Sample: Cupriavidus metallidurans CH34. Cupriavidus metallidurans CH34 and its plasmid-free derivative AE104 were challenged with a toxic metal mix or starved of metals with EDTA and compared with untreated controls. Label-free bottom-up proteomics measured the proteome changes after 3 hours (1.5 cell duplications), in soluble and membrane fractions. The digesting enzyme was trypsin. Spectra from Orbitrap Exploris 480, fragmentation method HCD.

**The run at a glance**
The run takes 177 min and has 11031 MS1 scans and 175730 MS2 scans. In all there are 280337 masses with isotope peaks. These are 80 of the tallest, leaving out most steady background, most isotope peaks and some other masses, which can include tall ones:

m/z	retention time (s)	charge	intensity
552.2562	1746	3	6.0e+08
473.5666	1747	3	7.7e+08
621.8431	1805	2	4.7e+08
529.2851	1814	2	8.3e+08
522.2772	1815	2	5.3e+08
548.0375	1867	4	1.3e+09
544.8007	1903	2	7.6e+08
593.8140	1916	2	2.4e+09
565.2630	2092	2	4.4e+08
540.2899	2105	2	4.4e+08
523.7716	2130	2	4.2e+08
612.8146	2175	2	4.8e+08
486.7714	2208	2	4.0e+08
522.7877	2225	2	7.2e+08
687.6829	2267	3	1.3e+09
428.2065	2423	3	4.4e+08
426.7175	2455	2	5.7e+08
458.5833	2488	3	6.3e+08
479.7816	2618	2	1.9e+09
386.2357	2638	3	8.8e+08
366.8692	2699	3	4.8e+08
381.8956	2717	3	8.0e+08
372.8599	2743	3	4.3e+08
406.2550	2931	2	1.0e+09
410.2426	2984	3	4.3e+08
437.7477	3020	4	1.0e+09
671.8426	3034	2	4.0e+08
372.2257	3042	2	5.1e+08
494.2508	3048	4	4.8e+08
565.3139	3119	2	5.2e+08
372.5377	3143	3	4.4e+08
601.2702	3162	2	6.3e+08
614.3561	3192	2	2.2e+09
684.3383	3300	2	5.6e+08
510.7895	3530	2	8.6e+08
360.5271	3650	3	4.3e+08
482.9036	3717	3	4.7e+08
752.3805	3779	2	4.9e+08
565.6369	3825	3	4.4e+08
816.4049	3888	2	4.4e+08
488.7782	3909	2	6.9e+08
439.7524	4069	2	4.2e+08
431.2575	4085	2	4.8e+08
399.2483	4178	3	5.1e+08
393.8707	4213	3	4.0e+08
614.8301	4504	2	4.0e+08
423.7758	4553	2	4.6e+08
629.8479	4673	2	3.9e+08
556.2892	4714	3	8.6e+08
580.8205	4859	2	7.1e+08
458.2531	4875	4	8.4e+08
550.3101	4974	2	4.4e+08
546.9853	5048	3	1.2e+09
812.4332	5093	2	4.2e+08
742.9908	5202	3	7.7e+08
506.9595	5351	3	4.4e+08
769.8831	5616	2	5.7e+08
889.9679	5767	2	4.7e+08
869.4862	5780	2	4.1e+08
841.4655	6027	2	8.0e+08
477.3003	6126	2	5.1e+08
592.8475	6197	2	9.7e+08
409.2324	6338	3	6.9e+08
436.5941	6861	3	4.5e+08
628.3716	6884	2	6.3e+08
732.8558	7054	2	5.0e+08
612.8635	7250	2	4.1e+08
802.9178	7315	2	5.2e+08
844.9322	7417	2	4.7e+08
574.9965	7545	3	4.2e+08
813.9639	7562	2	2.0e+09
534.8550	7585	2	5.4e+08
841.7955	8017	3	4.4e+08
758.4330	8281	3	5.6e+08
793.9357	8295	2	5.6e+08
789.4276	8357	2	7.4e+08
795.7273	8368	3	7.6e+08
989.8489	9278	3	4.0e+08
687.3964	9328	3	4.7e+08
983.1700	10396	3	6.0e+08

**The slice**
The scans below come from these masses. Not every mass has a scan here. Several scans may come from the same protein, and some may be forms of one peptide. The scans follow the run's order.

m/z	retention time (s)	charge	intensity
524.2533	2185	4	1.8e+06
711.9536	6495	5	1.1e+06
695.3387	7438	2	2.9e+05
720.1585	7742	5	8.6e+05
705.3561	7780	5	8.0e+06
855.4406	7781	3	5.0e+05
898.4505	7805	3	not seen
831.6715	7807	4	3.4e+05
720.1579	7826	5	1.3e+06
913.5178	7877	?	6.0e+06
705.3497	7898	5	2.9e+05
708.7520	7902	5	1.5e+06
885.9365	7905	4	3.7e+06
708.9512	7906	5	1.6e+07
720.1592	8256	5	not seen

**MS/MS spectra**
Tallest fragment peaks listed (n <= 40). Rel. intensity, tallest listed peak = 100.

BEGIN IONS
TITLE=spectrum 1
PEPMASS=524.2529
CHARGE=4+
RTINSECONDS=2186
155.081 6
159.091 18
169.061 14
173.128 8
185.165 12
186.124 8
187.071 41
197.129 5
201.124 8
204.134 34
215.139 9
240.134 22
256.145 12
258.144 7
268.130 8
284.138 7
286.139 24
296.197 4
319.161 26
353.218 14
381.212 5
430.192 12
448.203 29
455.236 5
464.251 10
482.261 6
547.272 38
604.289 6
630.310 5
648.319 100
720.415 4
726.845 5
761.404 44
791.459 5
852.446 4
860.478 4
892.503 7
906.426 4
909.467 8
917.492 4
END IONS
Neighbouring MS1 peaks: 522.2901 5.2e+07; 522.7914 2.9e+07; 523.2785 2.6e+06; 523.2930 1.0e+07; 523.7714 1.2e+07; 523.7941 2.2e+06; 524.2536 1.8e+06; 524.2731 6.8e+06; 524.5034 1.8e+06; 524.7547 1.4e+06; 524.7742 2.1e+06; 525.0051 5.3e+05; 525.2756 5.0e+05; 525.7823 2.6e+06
Ion assignments: 204.134 is y_2 | 852.446 is y_8 | 909.467 is y_9 | 455.236 is y_9(2+) | 604.289 is y_17(3+) | 284.138 is b_2 | 186.124 is y_2-H2O | 256.145 is a_2 | 159.091 is imm W
Sequences that fit:
  PWSSGKEFEHGNSGHRPGK (0.55)

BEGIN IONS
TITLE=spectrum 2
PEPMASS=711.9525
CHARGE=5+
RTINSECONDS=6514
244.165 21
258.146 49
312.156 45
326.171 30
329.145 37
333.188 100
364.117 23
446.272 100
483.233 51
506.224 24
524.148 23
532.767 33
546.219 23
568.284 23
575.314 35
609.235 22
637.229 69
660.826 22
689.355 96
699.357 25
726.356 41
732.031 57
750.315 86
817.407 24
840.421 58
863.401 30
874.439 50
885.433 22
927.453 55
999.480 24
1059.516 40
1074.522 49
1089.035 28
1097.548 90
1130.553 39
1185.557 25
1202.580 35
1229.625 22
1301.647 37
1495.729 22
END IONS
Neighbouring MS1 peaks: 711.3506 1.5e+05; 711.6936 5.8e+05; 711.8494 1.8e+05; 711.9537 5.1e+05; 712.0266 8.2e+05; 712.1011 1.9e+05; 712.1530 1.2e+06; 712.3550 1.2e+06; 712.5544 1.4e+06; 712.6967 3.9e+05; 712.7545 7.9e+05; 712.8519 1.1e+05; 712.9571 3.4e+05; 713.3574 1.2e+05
Ion assignments: 333.188 is y_3 | 446.272 is y_4 | 575.314 is y_5 | 689.355 is y_6 | 874.439 is y_8 | 1059.516 is y_10 | 1130.553 is y_11 | 1229.625 is y_12 | 1495.729 is y_14 | 885.433 is y_16(2+) | 999.480 is y_18(2+) | 1097.548 is y_20(2+) | 732.031 is y_20(3+) | 364.117 is b_3 | 524.148 is b_4 | 637.229 is b_5 | 750.315 is b_6 | 863.401 is b_7 | 1089.035 is y_20-NH3(2+) | 609.235 is a_5 | 258.146 is int(SLG) | 326.171 is int(PVE) | 699.357 is int(PVEVHH)
Sequences that fit:
  SEM[+15.9949]C[+57.0215]LILESLGIPVEVHHHEVAGQGQNEIGTR (0.99)
Likely co-fragmented peptide: NVDLGGYIVQFSPESHVGSK [z=3] - 329.145 is b_3 | 840.421 is y_8 | 927.453 is y_9 | 1074.522 is y_10 | 1202.580 is y_11 | 1301.647 is y_12

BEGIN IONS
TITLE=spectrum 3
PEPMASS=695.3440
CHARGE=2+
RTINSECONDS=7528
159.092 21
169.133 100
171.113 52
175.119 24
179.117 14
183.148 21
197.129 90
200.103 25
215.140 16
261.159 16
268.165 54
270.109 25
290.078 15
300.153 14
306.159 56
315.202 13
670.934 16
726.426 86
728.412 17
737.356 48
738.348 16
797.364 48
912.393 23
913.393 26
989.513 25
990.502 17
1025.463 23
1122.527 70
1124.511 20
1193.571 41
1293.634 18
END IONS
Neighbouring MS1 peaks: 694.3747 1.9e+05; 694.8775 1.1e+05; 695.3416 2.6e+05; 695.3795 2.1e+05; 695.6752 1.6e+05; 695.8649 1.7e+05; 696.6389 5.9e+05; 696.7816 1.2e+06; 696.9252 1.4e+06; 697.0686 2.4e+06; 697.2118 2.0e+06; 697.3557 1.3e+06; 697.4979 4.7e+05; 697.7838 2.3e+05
Ion assignments: 175.119 is y_1 | 306.159 is y_2 | 797.364 is y_6 | 912.393 is y_7 | 1025.463 is y_8 | 1122.527 is y_9 | 1193.571 is y_10 | 197.129 is b_2 | 268.165 is b_3 | 179.117 is b_2-H2O | 169.133 is a_2 | 171.113 is int(VA) | 913.393 is y_7 13C
Sequences that fit:
  PVAPIDTFQDMR (0.99)

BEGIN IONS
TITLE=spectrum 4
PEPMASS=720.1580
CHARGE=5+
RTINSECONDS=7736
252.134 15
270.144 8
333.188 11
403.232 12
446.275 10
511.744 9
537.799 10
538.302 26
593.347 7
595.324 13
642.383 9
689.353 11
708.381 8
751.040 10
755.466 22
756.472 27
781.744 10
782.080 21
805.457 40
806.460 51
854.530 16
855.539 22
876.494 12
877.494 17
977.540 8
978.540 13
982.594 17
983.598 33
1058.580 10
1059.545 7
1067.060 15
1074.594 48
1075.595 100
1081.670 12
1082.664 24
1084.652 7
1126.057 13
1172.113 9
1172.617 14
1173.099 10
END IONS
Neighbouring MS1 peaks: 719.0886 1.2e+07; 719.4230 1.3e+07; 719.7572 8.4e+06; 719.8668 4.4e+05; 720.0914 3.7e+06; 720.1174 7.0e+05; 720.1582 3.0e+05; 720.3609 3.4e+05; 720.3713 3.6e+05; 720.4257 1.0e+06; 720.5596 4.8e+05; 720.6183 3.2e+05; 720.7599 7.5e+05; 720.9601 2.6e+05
Ion assignments: 333.188 is y_3 | 446.275 is y_4 | 689.353 is y_6 | 1126.057 is y_20(2+) | 751.040 is y_20(3+)
Sequences that fit:
  SEMC[+57.0215]LILESLGIPVEVHHH[+57.0215]EVAGQGQNEIGTR (0.10)
  SEMC[+57.0215]LILESLGIPVEVHH[+57.0215]HEVAGQGQNEIGTR (0.10)
  SEMC[+57.0215]LILESLGIPVEVH[+57.0215]HHEVAGQGQNEIGTR (0.10)
The peaks do not settle the modification site.

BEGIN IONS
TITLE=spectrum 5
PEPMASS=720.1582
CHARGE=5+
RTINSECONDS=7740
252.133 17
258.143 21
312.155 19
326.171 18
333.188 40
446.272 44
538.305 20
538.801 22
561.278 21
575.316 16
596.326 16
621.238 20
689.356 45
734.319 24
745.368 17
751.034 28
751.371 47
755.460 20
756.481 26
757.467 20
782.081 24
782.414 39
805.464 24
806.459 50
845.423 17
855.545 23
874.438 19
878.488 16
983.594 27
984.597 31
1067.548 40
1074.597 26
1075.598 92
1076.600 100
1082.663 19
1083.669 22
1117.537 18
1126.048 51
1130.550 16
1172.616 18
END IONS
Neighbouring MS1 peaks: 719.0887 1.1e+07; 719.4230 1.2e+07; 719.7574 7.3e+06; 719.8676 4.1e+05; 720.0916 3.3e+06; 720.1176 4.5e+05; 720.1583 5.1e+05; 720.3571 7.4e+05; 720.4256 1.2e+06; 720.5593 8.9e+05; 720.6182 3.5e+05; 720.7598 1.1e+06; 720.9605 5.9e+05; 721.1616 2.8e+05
Ion assignments: 333.188 is y_3 | 446.272 is y_4 | 575.316 is y_5 | 689.356 is y_6 | 874.438 is y_8 | 1130.550 is y_11 | 1126.048 is y_20(2+) | 751.034 is y_20(3+) | 621.238 is b_5 | 734.319 is b_6 | 1117.537 is y_20-NH3(2+) | 258.143 is int(SLG) | 326.171 is int(PVE) | 751.371 is y_20(3+) 13C
Sequences that fit:
  SEMC[+57.0215]LILESLGIPVEVHHH[+57.0215]EVAGQGQNEIGTR (0.10)
  SEMC[+57.0215]LILESLGIPVEVHH[+57.0215]HEVAGQGQNEIGTR (0.10)
  SEMC[+57.0215]LILESLGIPVEVH[+57.0215]HHEVAGQGQNEIGTR (0.10)
The peaks do not settle the modification site.

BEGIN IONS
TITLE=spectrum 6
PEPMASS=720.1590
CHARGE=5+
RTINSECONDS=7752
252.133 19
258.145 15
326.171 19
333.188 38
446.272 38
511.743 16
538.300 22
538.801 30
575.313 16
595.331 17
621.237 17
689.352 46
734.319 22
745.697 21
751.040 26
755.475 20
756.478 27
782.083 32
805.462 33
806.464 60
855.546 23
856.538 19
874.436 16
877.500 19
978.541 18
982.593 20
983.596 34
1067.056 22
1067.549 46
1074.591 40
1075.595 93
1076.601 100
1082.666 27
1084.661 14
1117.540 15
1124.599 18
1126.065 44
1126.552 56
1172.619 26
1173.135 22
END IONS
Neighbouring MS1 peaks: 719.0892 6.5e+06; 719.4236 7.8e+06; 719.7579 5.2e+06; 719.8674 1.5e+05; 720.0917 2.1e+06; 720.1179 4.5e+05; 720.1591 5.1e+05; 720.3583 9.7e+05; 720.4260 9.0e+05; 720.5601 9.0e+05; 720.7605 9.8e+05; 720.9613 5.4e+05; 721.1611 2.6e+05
Ion assignments: 333.188 is y_3 | 446.272 is y_4 | 575.313 is y_5 | 689.352 is y_6 | 874.436 is y_8 | 751.040 is y_20(3+) | 621.237 is b_5 | 734.319 is b_6 | 1117.540 is y_20-NH3(2+) | 258.145 is int(SLG) | 326.171 is int(PVE)
Sequences that fit:
  SEMC[+57.0215]LILESLGIPVEVHHH[+57.0215]EVAGQGQNEIGTR (0.10)
  SEMC[+57.0215]LILESLGIPVEVHH[+57.0215]HEVAGQGQNEIGTR (0.10)
  SEMC[+57.0215]LILESLGIPVEVH[+57.0215]HHEVAGQGQNEIGTR (0.10)
The peaks do not settle the modification site.

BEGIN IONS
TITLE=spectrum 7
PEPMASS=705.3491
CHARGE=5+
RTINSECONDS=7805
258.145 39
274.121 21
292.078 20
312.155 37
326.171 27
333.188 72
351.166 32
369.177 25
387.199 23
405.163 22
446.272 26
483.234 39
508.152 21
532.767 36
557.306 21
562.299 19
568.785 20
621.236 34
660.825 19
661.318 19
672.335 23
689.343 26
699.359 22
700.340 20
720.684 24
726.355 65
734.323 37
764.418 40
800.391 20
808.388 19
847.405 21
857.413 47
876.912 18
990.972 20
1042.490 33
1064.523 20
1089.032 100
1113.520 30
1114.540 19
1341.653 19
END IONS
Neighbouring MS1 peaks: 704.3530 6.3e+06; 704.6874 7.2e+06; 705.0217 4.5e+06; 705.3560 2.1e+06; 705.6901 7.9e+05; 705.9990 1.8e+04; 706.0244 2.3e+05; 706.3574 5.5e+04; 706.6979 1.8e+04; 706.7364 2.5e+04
Ion assignments: 333.188 is y_3 | 446.272 is y_4 | 672.335 is y_6 | 800.391 is y_7 | 857.413 is y_8 | 1042.490 is y_10 | 1113.520 is y_11 | 1341.653 is y_13 | 808.388 is y_15(2+) | 876.912 is y_16(2+) | 990.972 is y_18(2+) | 1089.032 is y_20(2+) | 726.355 is y_20(3+) | 508.152 is b_4 | 621.236 is b_5 | 734.323 is b_6 | 847.405 is b_7 | 557.306 is y_5-H2O | 258.145 is int(SLG) | 274.121 is int(C[+57.0215]L) | 292.078 is int(MC[+57.0215]) | 326.171 is int(PVE) | 405.163 is int(MC[+57.0215]L) | 562.299 is int(PVEVH) | 699.359 is int(PVEVHH)
Sequences that fit:
  SEMC[+57.0215]LILESLGIPVEVHHHEVAGQGQN[-17.0265]EIGTR (0.70)

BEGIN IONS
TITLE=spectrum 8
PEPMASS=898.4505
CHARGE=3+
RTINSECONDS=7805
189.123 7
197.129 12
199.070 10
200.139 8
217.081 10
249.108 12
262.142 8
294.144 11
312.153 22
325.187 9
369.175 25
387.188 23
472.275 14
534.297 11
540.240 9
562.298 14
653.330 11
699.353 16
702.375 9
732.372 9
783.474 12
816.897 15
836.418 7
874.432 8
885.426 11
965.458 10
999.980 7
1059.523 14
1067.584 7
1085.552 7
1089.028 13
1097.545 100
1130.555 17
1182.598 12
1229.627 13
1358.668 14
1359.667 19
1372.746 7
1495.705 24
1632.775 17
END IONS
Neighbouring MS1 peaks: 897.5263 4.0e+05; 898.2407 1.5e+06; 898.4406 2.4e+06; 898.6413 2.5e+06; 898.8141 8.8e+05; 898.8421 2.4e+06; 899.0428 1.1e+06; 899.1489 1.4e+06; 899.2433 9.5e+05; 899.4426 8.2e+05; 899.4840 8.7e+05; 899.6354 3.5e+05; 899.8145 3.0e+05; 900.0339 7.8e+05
Compared with scan 2, this peptide measures about 862.40 Da lighter. Recurring here: that scan's y_8, y_10, y_11, y_12, y_16(2+) and y_20(2+).
Ion assignments: 874.432 is y_8 | 1059.523 is y_10 | 1130.555 is y_11 | 1229.627 is y_12 | 1358.668 is y_13 | 1632.775 is y_15 | 816.897 is y_15(2+) | 885.426 is y_16(2+) | 1097.545 is y_20(2+) | 1182.598 is y_22(2+) | 217.081 is b_2 | 387.188 is b_4 | 1089.028 is y_20-NH3(2+) | 199.070 is b_2-H2O | 312.153 is b_3-H2O | 369.175 is b_4-H2O | 197.129 is int(PV) | 562.298 is int(PVEVH) | 1359.667 is y_13 13C
Sequences that fit:
  ESLGIPVEVHHHEVAGQGQNEIGTR (0.99)

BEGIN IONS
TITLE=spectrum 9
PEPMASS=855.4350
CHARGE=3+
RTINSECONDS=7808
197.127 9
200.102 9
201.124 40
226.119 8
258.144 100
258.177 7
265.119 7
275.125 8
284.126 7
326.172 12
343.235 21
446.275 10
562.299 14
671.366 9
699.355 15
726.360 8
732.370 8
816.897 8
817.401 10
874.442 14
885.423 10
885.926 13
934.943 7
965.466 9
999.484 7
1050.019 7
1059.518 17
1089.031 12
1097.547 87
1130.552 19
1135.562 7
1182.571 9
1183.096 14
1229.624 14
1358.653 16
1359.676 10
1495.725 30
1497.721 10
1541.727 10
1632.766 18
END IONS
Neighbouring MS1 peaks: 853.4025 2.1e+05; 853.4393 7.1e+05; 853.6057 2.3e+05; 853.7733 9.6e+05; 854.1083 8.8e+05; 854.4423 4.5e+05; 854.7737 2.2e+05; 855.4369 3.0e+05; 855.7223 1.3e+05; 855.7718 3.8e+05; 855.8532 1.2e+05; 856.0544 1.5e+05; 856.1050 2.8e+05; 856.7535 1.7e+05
Against scan 8, the neutral mass is about 129.05 Da lighter. Shared peaks include that scan's y_11, y_12, y_13, y_15, y_15(2+), y_16(2+), y_20(2+) and y_22(2+). Shifted by that mass: scan 8's b_4 to 258.144 (b_3 here).
Ion assignments: 446.275 is y_4 | 817.401 is y_7 | 874.442 is y_8 | 1059.518 is y_10 | 1130.552 is y_11 | 1229.624 is y_12 | 1358.653 is y_13 | 1495.725 is y_14 | 1632.766 is y_15 | 816.897 is y_15(2+) | 885.423 is y_16(2+) | 934.943 is y_17(2+) | 999.484 is y_18(2+) | 1097.547 is y_20(2+) | 1182.571 is y_22(2+) | 201.124 is b_2 | 258.144 is b_3 | 1089.031 is y_20-NH3(2+) | 197.127 is int(PV) | 275.125 is int(HH) | 326.172 is int(PVE) | 562.299 is int(PVEVH) | 699.355 is int(PVEVHH) | 885.926 is y_16(2+) 13C
Sequences that fit:
  SLGIPVEVHHHEVAGQGQNEIGTR (0.99)

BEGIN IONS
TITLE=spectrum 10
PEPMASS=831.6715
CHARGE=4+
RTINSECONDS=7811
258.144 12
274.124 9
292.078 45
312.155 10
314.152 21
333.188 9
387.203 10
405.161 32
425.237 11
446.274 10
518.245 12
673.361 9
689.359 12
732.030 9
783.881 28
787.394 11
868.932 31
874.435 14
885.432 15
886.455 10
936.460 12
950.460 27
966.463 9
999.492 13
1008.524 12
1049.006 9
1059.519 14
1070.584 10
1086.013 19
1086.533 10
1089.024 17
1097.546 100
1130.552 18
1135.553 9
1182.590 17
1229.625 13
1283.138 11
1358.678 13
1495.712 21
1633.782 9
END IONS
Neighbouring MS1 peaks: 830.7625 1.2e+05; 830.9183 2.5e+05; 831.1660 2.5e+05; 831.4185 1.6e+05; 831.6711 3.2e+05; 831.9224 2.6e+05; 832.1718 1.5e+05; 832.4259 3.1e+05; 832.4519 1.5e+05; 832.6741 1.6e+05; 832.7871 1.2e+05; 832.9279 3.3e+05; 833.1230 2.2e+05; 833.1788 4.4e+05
Against scan 8, this peptide measures about 630.33 Da heavier. Shared peaks include that scan's y_8, y_10, y_11, y_12, y_13, y_16(2+) and y_22(2+).
Ion assignments: 333.188 is y_3 | 446.274 is y_4 | 689.359 is y_6 | 874.435 is y_8 | 1059.519 is y_10 | 1130.552 is y_11 | 1229.625 is y_12 | 1358.678 is y_13 | 1495.712 is y_14 | 885.432 is y_16(2+) | 999.492 is y_18(2+) | 1049.006 is y_19(2+) | 1182.590 is y_22(2+) | 292.078 is b_2 | 405.161 is b_3 | 518.245 is b_4 | 1097.546 is b_19(2+) | 732.030 is b_19(3+) | 1089.024 is y_20-NH3(2+) | 258.144 is int(SLG) | 274.124 is int(C[+57.0215]L) | 387.203 is int(C[+57.0215]LI) | 425.237 is int(PVEV)
Sequences that fit:
  MC[+57.0215]LILESLGIPVEVHHHEVAGQGQNEIGTR (0.99)

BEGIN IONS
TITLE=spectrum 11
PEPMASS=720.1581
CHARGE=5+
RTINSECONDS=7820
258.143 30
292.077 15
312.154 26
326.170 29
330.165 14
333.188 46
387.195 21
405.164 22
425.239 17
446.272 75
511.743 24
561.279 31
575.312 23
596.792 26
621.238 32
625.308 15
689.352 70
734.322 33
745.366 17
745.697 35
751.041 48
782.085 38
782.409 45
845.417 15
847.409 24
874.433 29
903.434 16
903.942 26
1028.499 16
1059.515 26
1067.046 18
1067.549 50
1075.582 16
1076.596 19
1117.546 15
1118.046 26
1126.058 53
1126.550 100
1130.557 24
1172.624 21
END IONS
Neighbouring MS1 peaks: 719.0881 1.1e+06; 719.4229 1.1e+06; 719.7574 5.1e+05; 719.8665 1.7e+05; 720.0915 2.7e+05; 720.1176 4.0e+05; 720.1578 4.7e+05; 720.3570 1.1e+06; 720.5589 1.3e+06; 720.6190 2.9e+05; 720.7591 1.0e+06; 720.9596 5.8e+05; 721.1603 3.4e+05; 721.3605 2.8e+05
Ion assignments: 333.188 is y_3 | 446.272 is y_4 | 575.312 is y_5 | 689.352 is y_6 | 874.433 is y_8 | 1059.515 is y_10 | 1130.557 is y_11 | 845.417 is y_15(2+) | 1126.058 is y_20(2+) | 751.041 is y_20(3+) | 621.238 is b_5 | 734.322 is b_6 | 847.409 is b_7 | 1117.546 is y_20-NH3(2+) | 258.143 is int(SLG) | 292.077 is int(MC[+57.0215]) | 312.154 is int(LES-H2O) | 326.170 is int(PVE) | 330.165 is int(LES) | 405.164 is int(MC[+57.0215]L) | 425.239 is int(PVEV) | 1118.046 is y_20-NH3(2+) 13C | 1126.550 is y_20(2+) 13C
Sequences that fit:
  SEMC[+57.0215]LILESLGIPVEVHHH[+57.0215]EVAGQGQNEIGTR (0.15)
  SEMC[+57.0215]LILESLGIPVEVHH[+57.0215]HEVAGQGQNEIGTR (0.15)
  SEMC[+57.0215]LILESLGIPVEVH[+57.0215]HHEVAGQGQNEIGTR (0.10)
The peaks do not settle the modification site.

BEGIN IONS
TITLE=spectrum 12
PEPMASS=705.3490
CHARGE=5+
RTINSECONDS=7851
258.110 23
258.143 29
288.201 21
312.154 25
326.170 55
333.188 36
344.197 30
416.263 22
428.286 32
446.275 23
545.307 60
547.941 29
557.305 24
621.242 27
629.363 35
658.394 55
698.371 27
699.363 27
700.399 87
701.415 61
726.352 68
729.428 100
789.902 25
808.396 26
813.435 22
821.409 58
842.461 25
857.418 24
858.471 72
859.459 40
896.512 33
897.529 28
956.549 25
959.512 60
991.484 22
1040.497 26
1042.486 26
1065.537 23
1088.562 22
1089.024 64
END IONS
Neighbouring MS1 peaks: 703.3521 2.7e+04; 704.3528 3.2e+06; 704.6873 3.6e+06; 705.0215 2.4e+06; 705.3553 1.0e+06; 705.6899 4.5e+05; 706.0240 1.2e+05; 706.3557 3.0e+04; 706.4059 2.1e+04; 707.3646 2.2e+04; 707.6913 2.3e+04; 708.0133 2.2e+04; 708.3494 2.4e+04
Ion assignments: 333.188 is y_3 | 446.275 is y_4 | 857.418 is y_8 | 1042.486 is y_10 | 808.396 is y_15(2+) | 1040.497 is y_19(2+) | 1089.024 is y_20(2+) | 726.352 is y_20(3+) | 621.242 is b_5 | 557.305 is y_5-H2O | 258.143 is int(SLG) | 326.170 is int(PVE) | 699.363 is int(PVEVHH)
Sequences that fit:
  SEMC[+57.0215]LILESLGIPVEVHHHEVAGQGQN[-17.0265]EIGTR (0.30)
  SEMC[+57.0215]LILESLGIPVEVHHHEVAGQGQ[-17.0265]NEIGTR (0.10)
The peaks do not settle the modification site.

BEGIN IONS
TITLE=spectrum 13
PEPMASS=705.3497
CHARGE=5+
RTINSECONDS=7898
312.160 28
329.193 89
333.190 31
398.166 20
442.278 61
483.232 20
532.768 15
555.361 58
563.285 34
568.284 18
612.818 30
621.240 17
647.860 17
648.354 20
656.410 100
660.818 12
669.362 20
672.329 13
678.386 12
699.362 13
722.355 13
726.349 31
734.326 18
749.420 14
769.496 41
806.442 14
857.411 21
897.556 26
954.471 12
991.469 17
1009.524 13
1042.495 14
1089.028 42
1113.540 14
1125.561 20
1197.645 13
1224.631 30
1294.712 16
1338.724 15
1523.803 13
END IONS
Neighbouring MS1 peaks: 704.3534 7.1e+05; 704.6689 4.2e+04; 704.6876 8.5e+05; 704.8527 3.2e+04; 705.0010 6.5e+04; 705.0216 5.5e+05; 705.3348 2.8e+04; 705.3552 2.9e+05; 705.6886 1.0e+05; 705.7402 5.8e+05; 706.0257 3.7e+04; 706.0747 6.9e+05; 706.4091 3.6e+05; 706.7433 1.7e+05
Ion assignments: 333.190 is y_3 | 672.329 is y_6 | 857.411 is y_8 | 1042.495 is y_10 | 1113.540 is y_11 | 1089.028 is y_20(2+) | 726.349 is y_20(3+) | 621.240 is b_5 | 734.326 is b_6 | 954.471 is b_17(2+) | 699.362 is int(PVEVHH)
Sequences that fit:
  SEMC[+57.0215]LILESLGIPVEVHHHEVAGQGQN[-17.0265]EIGTR (0.35)

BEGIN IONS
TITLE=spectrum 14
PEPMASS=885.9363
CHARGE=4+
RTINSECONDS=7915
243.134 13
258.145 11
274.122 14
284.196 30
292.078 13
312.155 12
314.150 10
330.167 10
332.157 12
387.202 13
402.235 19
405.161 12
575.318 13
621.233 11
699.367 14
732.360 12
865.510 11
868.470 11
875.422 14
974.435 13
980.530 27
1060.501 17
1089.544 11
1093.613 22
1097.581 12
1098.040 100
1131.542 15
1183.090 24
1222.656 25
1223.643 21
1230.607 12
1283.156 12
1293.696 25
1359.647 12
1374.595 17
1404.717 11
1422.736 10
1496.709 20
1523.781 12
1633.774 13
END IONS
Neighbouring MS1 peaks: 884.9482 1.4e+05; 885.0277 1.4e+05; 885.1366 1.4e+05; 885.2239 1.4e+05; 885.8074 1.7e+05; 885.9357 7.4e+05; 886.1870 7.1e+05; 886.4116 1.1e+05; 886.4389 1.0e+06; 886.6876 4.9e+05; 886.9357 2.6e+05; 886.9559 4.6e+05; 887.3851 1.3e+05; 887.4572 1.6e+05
Ion assignments: 575.318 is y_5 | 875.422 is y_8 | 1060.501 is y_10 | 1131.542 is y_11 | 1230.607 is y_12 | 1359.647 is y_13 | 1496.709 is y_14 | 1633.774 is y_15 | 1098.040 is y_20(2+) | 732.360 is y_20(3+) | 1183.090 is y_22(2+) | 1283.156 is y_24(2+) | 621.233 is b_5 | 258.145 is int(SLG) | 284.196 is int(LGI) | 312.155 is int(LES-H2O) | 330.167 is int(LES) | 405.161 is int(MC[+57.0215]L)
Sequences that fit:
  SEMC[+57.0215]LILESLGIPVEVHHHEVAGQGQN[+0.9840]EIGTR (0.85)

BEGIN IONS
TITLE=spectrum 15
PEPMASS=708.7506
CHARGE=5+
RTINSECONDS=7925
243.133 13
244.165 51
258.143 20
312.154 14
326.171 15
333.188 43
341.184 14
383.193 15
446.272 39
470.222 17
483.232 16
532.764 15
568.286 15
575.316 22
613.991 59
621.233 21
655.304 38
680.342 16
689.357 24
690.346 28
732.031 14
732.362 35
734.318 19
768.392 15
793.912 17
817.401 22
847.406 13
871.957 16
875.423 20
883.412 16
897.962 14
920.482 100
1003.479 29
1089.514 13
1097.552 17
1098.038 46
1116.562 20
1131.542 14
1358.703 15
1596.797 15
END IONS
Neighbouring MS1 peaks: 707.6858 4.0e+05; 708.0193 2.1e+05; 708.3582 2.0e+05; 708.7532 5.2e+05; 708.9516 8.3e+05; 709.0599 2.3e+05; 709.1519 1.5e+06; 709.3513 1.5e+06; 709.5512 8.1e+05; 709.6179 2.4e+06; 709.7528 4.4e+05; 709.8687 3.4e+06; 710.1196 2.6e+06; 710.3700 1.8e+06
Against scan 14, this peptide measures about 1.00 Da lighter. The peaks in common include that scan's b_5 and y_5. Shifted by that mass, divided by the ion's charge: that scan's y_20(2+) to 1097.552, y_20(3+) to 732.031.
Ion assignments: 333.188 is y_3 | 446.272 is y_4 | 575.316 is y_5 | 689.357 is y_6 | 817.401 is y_7 | 1097.552 is y_20(2+) | 732.031 is y_20(3+) | 1596.797 is y_29(2+) | 621.233 is b_5 | 734.318 is b_6 | 847.406 is b_7 | 258.143 is int(SLG) | 326.171 is int(PVE) | 732.362 is y_20(3+) 13C
Sequences that fit:
  SEMC[+57.0215]LILESLGIPVEVHHHEVAGQGQNEIGTR (0.90)

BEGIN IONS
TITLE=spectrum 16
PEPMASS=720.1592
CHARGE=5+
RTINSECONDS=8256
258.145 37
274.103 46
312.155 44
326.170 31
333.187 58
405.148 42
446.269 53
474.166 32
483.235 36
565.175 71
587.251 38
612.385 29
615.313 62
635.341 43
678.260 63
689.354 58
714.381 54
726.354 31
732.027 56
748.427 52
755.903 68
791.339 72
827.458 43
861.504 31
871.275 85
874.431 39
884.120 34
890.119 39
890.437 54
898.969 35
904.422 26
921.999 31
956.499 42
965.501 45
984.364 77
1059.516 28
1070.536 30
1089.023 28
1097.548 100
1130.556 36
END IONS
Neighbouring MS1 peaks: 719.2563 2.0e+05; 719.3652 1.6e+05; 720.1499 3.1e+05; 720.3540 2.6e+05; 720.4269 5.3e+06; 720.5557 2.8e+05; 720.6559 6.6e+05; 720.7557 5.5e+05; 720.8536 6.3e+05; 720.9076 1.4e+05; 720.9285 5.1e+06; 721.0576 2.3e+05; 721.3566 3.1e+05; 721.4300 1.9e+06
Ion assignments: 333.187 is y_3 | 446.269 is y_4 | 689.354 is y_6 | 874.431 is y_8 | 1059.516 is y_10 | 1130.556 is y_11 | 615.313 is y_12(2+) | 1097.548 is y_20(2+) | 732.027 is y_20(3+) | 274.103 is b_2 | 405.148 is b_3 | 565.175 is b_4 | 678.260 is b_5 | 791.339 is b_6 | 904.422 is b_7 | 1089.023 is y_20-NH3(2+) | 258.145 is int(SLG) | 326.170 is int(PVE)
Sequences that fit:
  [+57.0215]-SEMC[+57.0215]LILESLGIPVEVHHHEVAGQGQNEIGTR (0.40)

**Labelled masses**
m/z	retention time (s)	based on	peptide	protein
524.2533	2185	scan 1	PWSSGKEFEHGNSGHRPGK (uncertain)	glnA, if the peptide is right
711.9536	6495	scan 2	SEM[+15.9949]C[+57.0215]LILESLGIPVEVHHHEVAGQGQNEIGTR	glnA
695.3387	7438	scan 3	PVAPIDTFQDMR	glnA
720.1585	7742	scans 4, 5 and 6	SEMC[+57.0215]LILESLGIPVEVHHH[+57.0215]EVAGQGQNEIGTR (only a guess)	glnA, if the peptide is right
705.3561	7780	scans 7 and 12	SEMC[+57.0215]LILESLGIPVEVHHHEVAGQGQN[-17.0265]EIGTR (uncertain)	glnA, if the peptide is right
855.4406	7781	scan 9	SLGIPVEVHHHEVAGQGQNEIGTR	glnA
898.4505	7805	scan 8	ESLGIPVEVHHHEVAGQGQNEIGTR	glnA
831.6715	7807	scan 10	MC[+57.0215]LILESLGIPVEVHHHEVAGQGQNEIGTR	glnA
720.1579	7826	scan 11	SEMC[+57.0215]LILESLGIPVEVHHH[+57.0215]EVAGQGQNEIGTR (only a guess)	glnA, if the peptide is right
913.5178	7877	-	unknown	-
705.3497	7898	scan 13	SEMC[+57.0215]LILESLGIPVEVHHHEVAGQGQN[-17.0265]EIGTR (only a guess)	glnA, if the peptide is right
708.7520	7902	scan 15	SEMC[+57.0215]LILESLGIPVEVHHHEVAGQGQNEIGTR	glnA
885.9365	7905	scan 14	SEMC[+57.0215]LILESLGIPVEVHHHEVAGQGQN[+0.9840]EIGTR	glnA
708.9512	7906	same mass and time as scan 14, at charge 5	SEMC[+57.0215]LILESLGIPVEVHHHEVAGQGQN[+0.9840]EIGTR	glnA
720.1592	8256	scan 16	[+57.0215]-SEMC[+57.0215]LILESLGIPVEVHHHEVAGQGQNEIGTR (only a guess)	glnA, if the peptide is right

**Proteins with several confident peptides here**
- Scans 2, 3, 8, 9, 10, 14 and 15: 5 peptides of Glutamine synthetase (glnA, Q1LLN5). These scans cover residues 184-227 of its 471 residues. Scans 1, 4, 5, 6, 7, 11, 12, 13 and 16 may belong here too.